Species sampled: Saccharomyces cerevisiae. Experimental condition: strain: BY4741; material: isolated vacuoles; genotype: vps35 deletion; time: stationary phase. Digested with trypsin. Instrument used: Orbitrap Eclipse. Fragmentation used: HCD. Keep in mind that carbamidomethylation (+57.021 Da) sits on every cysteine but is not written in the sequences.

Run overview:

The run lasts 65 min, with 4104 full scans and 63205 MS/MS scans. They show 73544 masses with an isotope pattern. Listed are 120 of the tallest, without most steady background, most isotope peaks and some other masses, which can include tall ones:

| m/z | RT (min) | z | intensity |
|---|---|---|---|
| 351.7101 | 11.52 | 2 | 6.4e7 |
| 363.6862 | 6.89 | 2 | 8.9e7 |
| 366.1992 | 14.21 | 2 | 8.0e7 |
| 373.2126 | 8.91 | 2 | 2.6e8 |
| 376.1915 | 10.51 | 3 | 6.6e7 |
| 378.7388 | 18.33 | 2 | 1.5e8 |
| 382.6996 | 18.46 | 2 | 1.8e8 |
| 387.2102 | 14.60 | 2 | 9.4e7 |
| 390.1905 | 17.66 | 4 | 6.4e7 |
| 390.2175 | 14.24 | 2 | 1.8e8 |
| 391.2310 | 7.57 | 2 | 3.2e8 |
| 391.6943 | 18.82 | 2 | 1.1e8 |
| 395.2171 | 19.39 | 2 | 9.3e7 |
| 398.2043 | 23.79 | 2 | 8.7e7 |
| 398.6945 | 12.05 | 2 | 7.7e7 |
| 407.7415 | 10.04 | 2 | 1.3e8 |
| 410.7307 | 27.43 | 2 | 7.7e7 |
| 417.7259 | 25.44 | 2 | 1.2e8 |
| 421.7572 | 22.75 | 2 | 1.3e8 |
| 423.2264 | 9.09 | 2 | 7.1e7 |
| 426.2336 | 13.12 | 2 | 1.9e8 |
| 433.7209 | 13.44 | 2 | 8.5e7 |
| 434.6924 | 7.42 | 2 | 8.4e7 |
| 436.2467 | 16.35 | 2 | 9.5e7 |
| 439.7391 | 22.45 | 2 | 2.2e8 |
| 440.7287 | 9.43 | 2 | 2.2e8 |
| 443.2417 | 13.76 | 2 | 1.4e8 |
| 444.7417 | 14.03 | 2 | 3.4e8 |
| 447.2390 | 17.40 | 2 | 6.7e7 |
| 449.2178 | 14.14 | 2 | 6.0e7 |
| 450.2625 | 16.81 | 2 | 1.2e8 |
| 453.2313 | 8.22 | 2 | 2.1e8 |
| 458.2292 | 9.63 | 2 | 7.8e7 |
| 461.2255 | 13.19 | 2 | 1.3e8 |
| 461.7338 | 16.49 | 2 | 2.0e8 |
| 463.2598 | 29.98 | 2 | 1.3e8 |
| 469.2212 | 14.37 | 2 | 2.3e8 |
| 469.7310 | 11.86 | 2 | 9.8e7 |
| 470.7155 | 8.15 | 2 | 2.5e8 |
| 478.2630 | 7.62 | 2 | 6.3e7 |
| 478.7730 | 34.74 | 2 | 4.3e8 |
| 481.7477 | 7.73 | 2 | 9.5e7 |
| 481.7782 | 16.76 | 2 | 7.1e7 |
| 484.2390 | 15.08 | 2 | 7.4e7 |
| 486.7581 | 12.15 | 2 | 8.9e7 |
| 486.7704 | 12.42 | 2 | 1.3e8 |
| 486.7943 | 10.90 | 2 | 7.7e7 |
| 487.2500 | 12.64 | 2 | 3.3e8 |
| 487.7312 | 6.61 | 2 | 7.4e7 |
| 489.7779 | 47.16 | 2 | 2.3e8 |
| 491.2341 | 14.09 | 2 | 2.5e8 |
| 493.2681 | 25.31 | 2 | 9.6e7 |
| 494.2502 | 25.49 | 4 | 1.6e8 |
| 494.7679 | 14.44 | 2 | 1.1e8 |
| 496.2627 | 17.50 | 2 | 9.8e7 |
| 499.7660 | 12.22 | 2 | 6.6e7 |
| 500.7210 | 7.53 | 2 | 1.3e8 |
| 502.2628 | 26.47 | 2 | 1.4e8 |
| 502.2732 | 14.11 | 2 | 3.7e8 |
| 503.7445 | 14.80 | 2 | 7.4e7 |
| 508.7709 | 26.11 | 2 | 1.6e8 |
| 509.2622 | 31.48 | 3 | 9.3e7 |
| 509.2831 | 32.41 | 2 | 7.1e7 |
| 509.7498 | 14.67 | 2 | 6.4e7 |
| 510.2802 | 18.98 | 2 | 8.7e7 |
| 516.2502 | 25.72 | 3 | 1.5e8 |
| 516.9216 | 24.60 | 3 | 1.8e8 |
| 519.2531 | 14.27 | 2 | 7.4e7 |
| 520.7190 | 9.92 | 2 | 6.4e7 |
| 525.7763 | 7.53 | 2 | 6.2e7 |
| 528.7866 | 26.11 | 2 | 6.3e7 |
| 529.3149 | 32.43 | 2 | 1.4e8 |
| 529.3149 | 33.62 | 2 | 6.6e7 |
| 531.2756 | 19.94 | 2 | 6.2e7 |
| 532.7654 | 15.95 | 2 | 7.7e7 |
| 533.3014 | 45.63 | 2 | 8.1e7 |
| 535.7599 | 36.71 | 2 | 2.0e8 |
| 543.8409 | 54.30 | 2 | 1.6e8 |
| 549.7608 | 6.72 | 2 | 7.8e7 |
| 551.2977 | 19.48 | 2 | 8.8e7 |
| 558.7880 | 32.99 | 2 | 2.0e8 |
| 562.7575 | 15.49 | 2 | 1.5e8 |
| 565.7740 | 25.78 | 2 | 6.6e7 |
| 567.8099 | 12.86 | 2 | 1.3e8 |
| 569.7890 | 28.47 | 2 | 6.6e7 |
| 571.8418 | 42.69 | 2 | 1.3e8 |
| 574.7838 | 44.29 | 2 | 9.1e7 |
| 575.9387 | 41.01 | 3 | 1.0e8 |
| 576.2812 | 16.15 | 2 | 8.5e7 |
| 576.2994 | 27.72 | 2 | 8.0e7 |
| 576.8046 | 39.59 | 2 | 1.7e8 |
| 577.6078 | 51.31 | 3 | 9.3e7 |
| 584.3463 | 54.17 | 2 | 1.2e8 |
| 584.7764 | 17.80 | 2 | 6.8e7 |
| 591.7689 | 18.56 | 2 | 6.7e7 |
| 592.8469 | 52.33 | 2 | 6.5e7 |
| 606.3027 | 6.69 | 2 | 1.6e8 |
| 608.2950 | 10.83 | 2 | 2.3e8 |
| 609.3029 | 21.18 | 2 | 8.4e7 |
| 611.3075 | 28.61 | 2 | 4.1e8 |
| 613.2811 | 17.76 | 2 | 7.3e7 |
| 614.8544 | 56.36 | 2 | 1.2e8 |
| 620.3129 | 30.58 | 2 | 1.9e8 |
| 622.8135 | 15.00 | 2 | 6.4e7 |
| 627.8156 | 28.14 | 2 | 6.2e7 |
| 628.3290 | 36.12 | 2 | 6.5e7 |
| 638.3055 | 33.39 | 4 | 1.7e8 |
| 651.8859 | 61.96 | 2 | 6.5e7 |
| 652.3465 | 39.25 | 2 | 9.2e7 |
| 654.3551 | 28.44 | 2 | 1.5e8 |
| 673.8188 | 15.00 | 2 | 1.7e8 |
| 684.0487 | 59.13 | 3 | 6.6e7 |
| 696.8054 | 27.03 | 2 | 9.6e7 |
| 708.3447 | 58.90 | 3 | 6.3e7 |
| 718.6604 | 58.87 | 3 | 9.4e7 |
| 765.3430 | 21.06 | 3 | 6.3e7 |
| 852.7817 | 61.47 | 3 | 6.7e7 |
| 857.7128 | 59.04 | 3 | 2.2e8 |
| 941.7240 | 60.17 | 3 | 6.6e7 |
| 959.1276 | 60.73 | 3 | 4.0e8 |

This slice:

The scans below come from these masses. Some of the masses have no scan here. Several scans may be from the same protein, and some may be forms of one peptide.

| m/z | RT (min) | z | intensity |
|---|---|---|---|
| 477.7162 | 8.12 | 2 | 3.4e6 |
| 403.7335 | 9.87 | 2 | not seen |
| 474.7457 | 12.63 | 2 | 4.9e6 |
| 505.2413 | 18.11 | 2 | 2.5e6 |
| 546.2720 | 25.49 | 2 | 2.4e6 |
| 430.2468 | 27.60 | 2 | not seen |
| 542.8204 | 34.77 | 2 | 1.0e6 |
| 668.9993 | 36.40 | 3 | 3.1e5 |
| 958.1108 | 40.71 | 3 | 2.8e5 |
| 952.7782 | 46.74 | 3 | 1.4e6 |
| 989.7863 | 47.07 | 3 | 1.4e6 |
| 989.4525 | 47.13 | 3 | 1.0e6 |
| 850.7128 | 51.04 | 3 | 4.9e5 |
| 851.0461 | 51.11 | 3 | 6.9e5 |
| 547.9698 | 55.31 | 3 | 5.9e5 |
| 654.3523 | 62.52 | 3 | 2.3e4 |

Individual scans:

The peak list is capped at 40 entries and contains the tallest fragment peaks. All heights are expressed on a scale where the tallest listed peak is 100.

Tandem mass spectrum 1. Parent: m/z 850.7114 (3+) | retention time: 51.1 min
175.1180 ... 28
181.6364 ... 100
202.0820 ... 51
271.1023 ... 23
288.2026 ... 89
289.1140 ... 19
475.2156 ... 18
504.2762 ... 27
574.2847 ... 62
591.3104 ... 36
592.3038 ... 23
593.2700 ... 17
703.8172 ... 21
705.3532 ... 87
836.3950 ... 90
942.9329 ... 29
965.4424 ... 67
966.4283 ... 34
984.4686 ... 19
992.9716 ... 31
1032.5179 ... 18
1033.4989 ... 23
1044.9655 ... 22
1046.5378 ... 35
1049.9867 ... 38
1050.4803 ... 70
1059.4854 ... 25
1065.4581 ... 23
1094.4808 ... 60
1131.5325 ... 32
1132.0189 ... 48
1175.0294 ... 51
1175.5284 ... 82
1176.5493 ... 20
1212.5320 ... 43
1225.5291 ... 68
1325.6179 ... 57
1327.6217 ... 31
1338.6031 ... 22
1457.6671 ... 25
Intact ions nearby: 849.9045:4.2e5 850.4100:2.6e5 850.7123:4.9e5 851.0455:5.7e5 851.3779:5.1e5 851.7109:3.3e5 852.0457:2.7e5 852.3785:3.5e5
Interpretation: SNSYDVNREFLMEEMNSTDLR
Confidence: 99%
Other candidates: none
Peak assignments:
175.1180 y1
288.2026 y2
504.2762 y4
591.3104 y5
705.3532 y6
836.3950 y7
965.4424 y8
1094.4808 y9
1225.5291 y10
1338.6031 y11
942.9329 y15(2+)
1049.9867 y17(2+)
1131.5325 y18(2+)
1175.0294 y19(2+)
202.0820 b2
289.1140 b3
1065.4581 b9
1212.5320 b10
1325.6179 b11
574.2847 y5-NH3
271.1023 b3-H2O
1050.4803 y17(2+)+i
1175.5284 y19(2+)+i

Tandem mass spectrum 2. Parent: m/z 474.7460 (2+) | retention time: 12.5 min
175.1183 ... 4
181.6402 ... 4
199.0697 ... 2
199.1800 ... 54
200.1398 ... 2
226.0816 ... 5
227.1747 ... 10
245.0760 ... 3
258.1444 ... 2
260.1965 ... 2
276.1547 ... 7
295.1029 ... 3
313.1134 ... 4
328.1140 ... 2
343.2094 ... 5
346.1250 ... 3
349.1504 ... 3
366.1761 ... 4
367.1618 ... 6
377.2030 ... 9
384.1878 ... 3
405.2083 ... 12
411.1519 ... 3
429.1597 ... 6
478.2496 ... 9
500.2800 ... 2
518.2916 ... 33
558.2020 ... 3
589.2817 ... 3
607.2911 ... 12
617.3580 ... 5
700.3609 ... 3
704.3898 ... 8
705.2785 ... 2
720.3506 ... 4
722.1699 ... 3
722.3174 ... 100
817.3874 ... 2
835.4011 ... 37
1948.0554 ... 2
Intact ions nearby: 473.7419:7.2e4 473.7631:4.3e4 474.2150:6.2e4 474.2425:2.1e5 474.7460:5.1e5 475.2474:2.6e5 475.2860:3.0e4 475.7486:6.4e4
Interpretation: LLDETTEK
Confidence: 99%
Other candidates: none
Peak assignments:
276.1547 y2
377.2030 y3
478.2496 y4
607.2911 y5
722.3174 y6
835.4011 y7
227.1747 b2
258.1444 y2-H2O
589.2817 y5-H2O
817.3874 y7-H2O
199.1800 a2
245.0760 internal-DE
328.1140 internal-DET-H2O
346.1250 internal-DET

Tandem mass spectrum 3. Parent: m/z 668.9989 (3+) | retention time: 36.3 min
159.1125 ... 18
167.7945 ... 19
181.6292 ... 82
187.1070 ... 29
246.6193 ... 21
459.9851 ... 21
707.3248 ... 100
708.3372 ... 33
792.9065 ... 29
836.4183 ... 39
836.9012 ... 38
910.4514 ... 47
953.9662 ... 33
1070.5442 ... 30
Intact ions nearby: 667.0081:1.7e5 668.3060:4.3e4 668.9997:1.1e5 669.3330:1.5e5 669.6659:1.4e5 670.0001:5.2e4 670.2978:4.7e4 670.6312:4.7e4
Interpretation: VSFSTANEVHIIPSSDSSK
Confidence: 90%
Other candidates: none
Peak assignments:
1070.5442 y10
792.9065 y15(2+)
836.4183 y16(2+)
187.1070 b2
707.3248 b7
159.1125 a2

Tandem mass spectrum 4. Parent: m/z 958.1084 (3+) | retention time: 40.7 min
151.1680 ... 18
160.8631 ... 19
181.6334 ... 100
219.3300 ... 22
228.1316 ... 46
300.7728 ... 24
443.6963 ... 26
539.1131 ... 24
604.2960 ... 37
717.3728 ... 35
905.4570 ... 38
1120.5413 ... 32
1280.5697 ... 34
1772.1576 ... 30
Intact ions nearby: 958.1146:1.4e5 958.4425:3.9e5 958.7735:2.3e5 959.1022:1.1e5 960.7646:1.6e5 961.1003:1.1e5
Interpretation: NLVTM(+15.99)TTSTPISDNTCTNSTLEDNVK
Confidence: 60%
Other candidates: none
Peak assignments:
604.2960 y5
717.3728 y6
905.4570 y8
1120.5413 y10
1280.5697 y11
228.1316 b2

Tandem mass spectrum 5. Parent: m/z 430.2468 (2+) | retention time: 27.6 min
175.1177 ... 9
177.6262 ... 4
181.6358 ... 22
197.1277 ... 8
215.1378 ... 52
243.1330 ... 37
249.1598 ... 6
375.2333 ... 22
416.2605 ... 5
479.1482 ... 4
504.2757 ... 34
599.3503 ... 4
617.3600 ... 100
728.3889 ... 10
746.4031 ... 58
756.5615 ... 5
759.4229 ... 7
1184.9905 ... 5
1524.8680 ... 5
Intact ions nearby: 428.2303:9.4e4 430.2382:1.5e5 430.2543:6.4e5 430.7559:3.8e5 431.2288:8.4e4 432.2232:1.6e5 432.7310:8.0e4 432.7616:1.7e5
Interpretation: IEIEISR
Confidence: 99%
Other candidates: none
Peak assignments:
175.1177 y1
375.2333 y3
504.2757 y4
617.3600 y5
746.4031 y6
243.1330 b2
599.3503 y5-H2O
728.3889 y6-H2O
215.1378 a2

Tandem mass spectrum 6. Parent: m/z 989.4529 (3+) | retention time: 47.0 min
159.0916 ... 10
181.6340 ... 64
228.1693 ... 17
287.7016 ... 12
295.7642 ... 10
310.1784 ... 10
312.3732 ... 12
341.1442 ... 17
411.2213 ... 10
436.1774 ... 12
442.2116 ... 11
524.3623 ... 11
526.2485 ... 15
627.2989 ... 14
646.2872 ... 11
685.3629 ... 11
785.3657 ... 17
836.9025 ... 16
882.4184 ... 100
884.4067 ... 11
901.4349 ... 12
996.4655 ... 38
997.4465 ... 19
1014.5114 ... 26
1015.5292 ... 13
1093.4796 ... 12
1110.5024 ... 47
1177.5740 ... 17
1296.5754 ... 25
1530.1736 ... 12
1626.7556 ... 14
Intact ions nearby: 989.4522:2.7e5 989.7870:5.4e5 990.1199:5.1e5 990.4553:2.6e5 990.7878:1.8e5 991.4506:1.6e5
Interpretation: VKPGADEGFIYYDNTWNNPSATDTYK
Confidence: 99%
Other candidates: none
Peak assignments:
310.1784 y2
411.2213 y3
526.2485 y4
627.2989 y5
785.3657 y7
882.4184 y8
996.4655 y9
1110.5024 y10
1296.5754 y11
228.1693 b2
901.4349 b9
1014.5114 b10
1177.5740 b11
1093.4796 y10-NH3
884.4067 b9-NH3
442.2116 b9-H2O(2+)
341.1442 internal-PGAD
159.0916 Imm-W

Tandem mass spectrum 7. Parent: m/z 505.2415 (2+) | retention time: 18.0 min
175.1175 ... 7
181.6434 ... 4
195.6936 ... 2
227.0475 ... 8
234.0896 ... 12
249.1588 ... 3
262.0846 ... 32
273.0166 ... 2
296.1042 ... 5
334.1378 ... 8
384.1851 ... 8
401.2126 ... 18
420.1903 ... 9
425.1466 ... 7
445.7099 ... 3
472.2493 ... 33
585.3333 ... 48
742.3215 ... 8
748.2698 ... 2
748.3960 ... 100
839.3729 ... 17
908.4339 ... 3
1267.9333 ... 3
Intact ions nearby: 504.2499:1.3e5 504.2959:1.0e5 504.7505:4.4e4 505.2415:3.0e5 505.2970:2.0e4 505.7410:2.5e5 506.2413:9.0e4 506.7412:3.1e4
Interpretation: TCYLAPER
Confidence: 99%
Other candidates: none
Peak assignments:
175.1175 y1
401.2126 y3
472.2493 y4
585.3333 y5
748.3960 y6
908.4339 y7
262.0846 b2
425.1466 b3
384.1851 y3-NH3
445.7099 y7-H2O(2+)
234.0896 a2

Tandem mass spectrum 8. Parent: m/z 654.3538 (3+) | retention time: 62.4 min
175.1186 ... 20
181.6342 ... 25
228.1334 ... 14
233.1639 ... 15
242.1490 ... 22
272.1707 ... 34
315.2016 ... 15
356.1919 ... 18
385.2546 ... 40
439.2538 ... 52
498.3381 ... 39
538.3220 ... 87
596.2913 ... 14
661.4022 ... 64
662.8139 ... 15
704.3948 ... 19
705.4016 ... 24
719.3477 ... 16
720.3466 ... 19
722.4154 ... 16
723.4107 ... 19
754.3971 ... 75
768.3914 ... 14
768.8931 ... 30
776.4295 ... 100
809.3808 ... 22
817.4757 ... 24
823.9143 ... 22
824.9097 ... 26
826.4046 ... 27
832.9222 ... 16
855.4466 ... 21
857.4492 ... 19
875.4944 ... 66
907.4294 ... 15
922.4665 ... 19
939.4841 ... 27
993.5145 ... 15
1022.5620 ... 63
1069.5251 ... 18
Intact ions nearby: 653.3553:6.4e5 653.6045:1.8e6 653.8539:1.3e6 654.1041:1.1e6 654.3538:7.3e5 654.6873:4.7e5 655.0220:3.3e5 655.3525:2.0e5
Interpretation: LNQLNENIFVDYLLPR
Confidence: 99%
Other candidates: none
Peak assignments:
175.1186 y1
272.1707 y2
385.2546 y3
498.3381 y4
661.4022 y5
776.4295 y6
875.4944 y7
1022.5620 y8
228.1334 b2
356.1919 b3
826.4046 b7
939.4841 b8
809.3808 b7-NH3
922.4665 b8-NH3
1069.5251 b9-NH3
242.1490 internal-QL

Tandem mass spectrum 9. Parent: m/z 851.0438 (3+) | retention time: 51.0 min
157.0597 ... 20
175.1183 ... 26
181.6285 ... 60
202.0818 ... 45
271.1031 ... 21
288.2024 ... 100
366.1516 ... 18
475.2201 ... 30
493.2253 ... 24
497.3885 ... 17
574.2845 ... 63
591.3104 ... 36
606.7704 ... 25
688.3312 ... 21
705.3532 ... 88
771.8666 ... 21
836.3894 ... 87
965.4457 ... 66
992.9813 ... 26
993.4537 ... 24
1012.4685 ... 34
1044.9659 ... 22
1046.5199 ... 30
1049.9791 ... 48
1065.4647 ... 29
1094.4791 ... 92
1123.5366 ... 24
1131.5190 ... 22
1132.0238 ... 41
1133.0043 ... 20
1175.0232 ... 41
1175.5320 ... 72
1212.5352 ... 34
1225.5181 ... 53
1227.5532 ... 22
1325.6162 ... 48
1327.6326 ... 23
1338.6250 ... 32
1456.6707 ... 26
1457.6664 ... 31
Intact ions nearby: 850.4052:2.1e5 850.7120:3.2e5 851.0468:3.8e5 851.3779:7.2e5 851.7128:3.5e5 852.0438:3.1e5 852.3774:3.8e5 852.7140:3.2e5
Interpretation: SNSYDVNREFLMEEMNSTDLR isolated at M+1
Confidence: 99%
Other candidates: none
Peak assignments:
175.1183 y1
288.2024 y2
591.3104 y5
705.3532 y6
836.3894 y7
965.4457 y8
1094.4791 y9
1225.5181 y10
1338.6250 y11
1049.9791 y17(2+)
1131.5190 y18(2+)
1175.0232 y19(2+)
202.0818 b2
1065.4647 b9
1212.5352 b10
606.7704 b10(2+)
1325.6162 b11
1456.6707 b12
574.2845 y5-NH3
688.3312 y6-NH3
271.1031 b3-H2O
1132.0238 y18(2+)+i
1175.5320 y19(2+)+i
1457.6664 b12+i

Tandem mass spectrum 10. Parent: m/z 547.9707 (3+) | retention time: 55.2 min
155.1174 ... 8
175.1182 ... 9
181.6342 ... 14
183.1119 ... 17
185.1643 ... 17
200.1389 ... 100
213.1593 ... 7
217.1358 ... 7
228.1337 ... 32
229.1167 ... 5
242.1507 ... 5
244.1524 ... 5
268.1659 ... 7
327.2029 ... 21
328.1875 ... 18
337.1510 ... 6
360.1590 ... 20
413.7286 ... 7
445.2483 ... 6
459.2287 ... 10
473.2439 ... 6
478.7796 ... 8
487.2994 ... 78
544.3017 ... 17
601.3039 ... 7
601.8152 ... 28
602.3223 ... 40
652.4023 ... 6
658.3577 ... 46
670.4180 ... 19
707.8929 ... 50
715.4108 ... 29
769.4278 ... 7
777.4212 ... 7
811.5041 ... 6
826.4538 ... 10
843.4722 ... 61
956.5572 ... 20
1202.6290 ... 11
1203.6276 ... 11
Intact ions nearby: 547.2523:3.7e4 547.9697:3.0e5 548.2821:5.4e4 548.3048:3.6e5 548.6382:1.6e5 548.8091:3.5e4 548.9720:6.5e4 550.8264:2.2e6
Interpretation: NLVLDMIQLDPSKR
Confidence: 99%
Other candidates: none
Peak assignments:
175.1182 y1
487.2994 y4
244.1524 y4(2+)
602.3223 y5
715.4108 y6
843.4722 y7
956.5572 y8
478.7796 y8(2+)
544.3017 y9(2+)
1202.6290 y10
601.8152 y10(2+)
658.3577 y11(2+)
707.8929 y12(2+)
228.1337 b2
327.2029 b3
826.4538 y7-NH3
413.7286 y7-NH3(2+)
200.1389 a2
185.1643 internal-LV-CO
213.1593 internal-LV
229.1167 internal-LD
242.1507 internal-IQ
328.1875 internal-VLD
360.1590 internal-LDM
459.2287 internal-VLDM
473.2439 internal-LDMI
1203.6276 y10+i

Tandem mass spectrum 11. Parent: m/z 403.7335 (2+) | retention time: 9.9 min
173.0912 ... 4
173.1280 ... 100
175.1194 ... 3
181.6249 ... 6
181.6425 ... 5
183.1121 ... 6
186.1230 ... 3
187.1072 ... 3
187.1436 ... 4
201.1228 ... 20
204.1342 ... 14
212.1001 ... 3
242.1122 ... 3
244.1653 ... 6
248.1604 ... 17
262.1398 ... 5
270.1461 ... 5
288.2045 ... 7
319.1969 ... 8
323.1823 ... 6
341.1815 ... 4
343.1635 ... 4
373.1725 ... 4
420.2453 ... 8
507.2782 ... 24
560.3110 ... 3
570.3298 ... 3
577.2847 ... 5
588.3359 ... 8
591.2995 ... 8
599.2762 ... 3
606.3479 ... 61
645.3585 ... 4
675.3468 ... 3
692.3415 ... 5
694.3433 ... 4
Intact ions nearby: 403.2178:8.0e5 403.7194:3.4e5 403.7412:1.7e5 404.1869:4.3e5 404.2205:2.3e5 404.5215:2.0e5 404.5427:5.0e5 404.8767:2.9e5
Interpretation: SIVSTATK
Confidence: 99%
Other candidates: none
Peak assignments:
248.1604 y2
319.1969 y3
420.2453 y4
507.2782 y5
606.3479 y6
201.1228 b2
588.3359 y6-H2O
183.1121 b2-H2O
173.1280 a2
173.0912 internal-TA
187.1072 internal-VS

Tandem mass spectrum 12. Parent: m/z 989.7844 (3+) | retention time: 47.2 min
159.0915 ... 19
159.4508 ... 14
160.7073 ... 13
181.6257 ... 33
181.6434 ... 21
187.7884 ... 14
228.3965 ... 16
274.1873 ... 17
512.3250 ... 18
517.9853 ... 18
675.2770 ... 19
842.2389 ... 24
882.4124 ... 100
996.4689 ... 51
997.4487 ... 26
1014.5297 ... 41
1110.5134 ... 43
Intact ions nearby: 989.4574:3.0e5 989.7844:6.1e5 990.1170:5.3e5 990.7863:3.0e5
Interpretation: VKPGADEGFIYYDNTWNNPSATDTYK isolated at M+1
Confidence: 55%
Other candidates: none
Peak assignments:
882.4124 y8
996.4689 y9
1110.5134 y10
1014.5297 b10
159.0915 Imm-W

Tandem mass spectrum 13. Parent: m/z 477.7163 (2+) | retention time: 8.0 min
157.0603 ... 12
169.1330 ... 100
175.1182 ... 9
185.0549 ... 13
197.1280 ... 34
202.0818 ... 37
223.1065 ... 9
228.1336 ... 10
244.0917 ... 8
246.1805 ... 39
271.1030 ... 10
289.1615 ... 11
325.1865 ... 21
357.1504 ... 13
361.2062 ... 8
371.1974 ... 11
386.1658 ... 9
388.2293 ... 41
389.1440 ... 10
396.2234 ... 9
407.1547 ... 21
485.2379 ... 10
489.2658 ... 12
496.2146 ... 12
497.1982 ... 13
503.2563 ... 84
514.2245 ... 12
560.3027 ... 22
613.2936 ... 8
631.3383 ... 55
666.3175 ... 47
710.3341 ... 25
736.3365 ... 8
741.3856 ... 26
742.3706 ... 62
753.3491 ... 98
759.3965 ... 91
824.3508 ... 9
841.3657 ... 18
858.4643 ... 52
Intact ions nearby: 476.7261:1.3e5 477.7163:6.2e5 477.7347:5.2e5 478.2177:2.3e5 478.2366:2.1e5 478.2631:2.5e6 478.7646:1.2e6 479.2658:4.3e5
Interpretation: SNSYDVNR
Confidence: 99%
Other candidates: none
Peak assignments:
175.1182 y1
289.1615 y2
388.2293 y3
503.2563 y4
666.3175 y5
753.3491 y6
202.0818 b2
185.0549 b2-NH3
271.1030 b3-H2O

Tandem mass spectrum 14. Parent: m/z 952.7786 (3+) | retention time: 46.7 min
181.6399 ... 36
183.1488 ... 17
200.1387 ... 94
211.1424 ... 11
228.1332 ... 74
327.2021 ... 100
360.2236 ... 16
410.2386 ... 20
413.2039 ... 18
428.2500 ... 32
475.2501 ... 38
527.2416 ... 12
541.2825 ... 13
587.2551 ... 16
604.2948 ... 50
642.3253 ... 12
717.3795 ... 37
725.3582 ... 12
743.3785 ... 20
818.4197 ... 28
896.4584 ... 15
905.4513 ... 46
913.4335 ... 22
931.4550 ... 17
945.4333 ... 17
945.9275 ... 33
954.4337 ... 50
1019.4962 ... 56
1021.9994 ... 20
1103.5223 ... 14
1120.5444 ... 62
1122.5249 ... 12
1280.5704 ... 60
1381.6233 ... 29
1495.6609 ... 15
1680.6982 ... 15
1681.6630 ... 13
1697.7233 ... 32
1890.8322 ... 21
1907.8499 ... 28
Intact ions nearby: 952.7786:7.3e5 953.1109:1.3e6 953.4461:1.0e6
Interpretation: NLVTMTTSTPISDNTCTNSTLEDNVK
Confidence: 99%
Other candidates: none
Peak assignments:
360.2236 y3
475.2501 y4
604.2948 y5
717.3795 y6
818.4197 y7
905.4513 y8
1019.4962 y9
1120.5444 y10
1280.5704 y11
1381.6233 y12
1495.6609 y13
1697.7233 y15
1907.8499 y17
954.4337 y17(2+)
228.1332 b2
327.2021 b3
428.2500 b4
1103.5223 y10-NH3
1680.6982 y15-NH3
1890.8322 y17-NH3
945.4333 y17-H2O(2+)
945.9275 y17-NH3(2+)
410.2386 b4-H2O
541.2825 b5-H2O
642.3253 b6-H2O
743.3785 b7-H2O
931.4550 b9-H2O
200.1387 a2
183.1488 internal-PI-CO
211.1424 internal-PI
413.2039 internal-PISD
527.2416 internal-PISDN

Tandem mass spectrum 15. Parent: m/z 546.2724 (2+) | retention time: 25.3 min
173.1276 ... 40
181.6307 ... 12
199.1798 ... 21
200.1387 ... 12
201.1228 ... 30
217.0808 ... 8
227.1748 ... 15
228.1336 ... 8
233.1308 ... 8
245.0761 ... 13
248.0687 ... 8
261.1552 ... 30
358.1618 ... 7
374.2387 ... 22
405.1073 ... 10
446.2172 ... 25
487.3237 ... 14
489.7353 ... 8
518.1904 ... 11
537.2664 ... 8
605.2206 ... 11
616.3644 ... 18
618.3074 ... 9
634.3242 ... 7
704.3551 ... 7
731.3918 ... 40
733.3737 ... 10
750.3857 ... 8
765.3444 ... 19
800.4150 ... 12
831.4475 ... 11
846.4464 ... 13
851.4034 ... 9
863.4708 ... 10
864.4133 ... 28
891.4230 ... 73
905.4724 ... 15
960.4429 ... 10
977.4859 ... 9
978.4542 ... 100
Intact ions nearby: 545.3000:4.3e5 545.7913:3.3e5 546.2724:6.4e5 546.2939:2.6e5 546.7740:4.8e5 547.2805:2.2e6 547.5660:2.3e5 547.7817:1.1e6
Interpretation: LSCDELLNK
Confidence: 99%
Other candidates: none
Peak assignments:
261.1552 y2
374.2387 y3
487.3237 y4
616.3644 y5
731.3918 y6
891.4230 y7
446.2172 y7(2+)
978.4542 y8
489.7353 y8(2+)
201.1228 b2
605.2206 b5
960.4429 y8-H2O
173.1276 a2
537.2664 prec-H2O(2+)
199.1798 internal-LL-CO
200.1387 internal-LN-CO
217.0808 internal-DE-CO
227.1748 internal-LL
228.1336 internal-LN
245.0761 internal-DE
248.0687 internal-SC
358.1618 internal-DEL
405.1073 internal-CDE
518.1904 internal-CDEL

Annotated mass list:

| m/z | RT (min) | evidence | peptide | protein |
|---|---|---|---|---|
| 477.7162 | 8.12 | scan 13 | SNSYDVNR | VPS15 |
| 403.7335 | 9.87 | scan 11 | SIVSTATK | VPS15 |
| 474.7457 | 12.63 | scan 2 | LLDETTEK | VPS15 |
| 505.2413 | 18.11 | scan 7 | TCYLAPER | VPS15 |
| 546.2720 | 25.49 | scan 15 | LSCDELLNK | VPS15 |
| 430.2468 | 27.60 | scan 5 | IEIEISR | VPS15 |
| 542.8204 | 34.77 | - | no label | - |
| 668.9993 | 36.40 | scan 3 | VSFSTANEVHIIPSSDSSK | PEX31 |
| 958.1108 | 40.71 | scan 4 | NLVTM(+15.99)TTSTPISDNTCTNSTLEDNVK (uncertain) | VPS15, if the peptide is right |
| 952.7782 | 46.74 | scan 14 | NLVTMTTSTPISDNTCTNSTLEDNVK | VPS15 |
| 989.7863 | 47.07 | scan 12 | VKPGADEGFIYYDNTWNNPSATDTYK isolated at M+1 (uncertain) | PEX31, if the peptide is right |
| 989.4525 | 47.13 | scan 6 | VKPGADEGFIYYDNTWNNPSATDTYK | PEX31 |
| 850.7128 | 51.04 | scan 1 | SNSYDVNREFLMEEMNSTDLR | VPS15 |
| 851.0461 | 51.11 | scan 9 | SNSYDVNREFLMEEMNSTDLR isolated at M+1 | VPS15 |
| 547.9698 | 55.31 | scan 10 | NLVLDMIQLDPSKR | VPS15 |
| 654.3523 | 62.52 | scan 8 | LNQLNENIFVDYLLPR | VPS15 |

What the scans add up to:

- Scans 1, 2, 5, 7, 8, 9, 10, 11, 13, 14 and 15: 10 peptides of Serine/threonine-protein kinase VPS15 (VPS15, P22219). These scans cover residues 194-201, 251-294, 314-347, 382-388, 435-442 and 498-513 of its 1454 residues. Scan 4 may belong here too.
- Scans 3 and 6: 2 peptides of Peroxisomal membrane protein PEX31 (PEX31, P53203). These scans cover residues 359-384 and 431-449 of its 462 residues. Scan 12 may belong here too.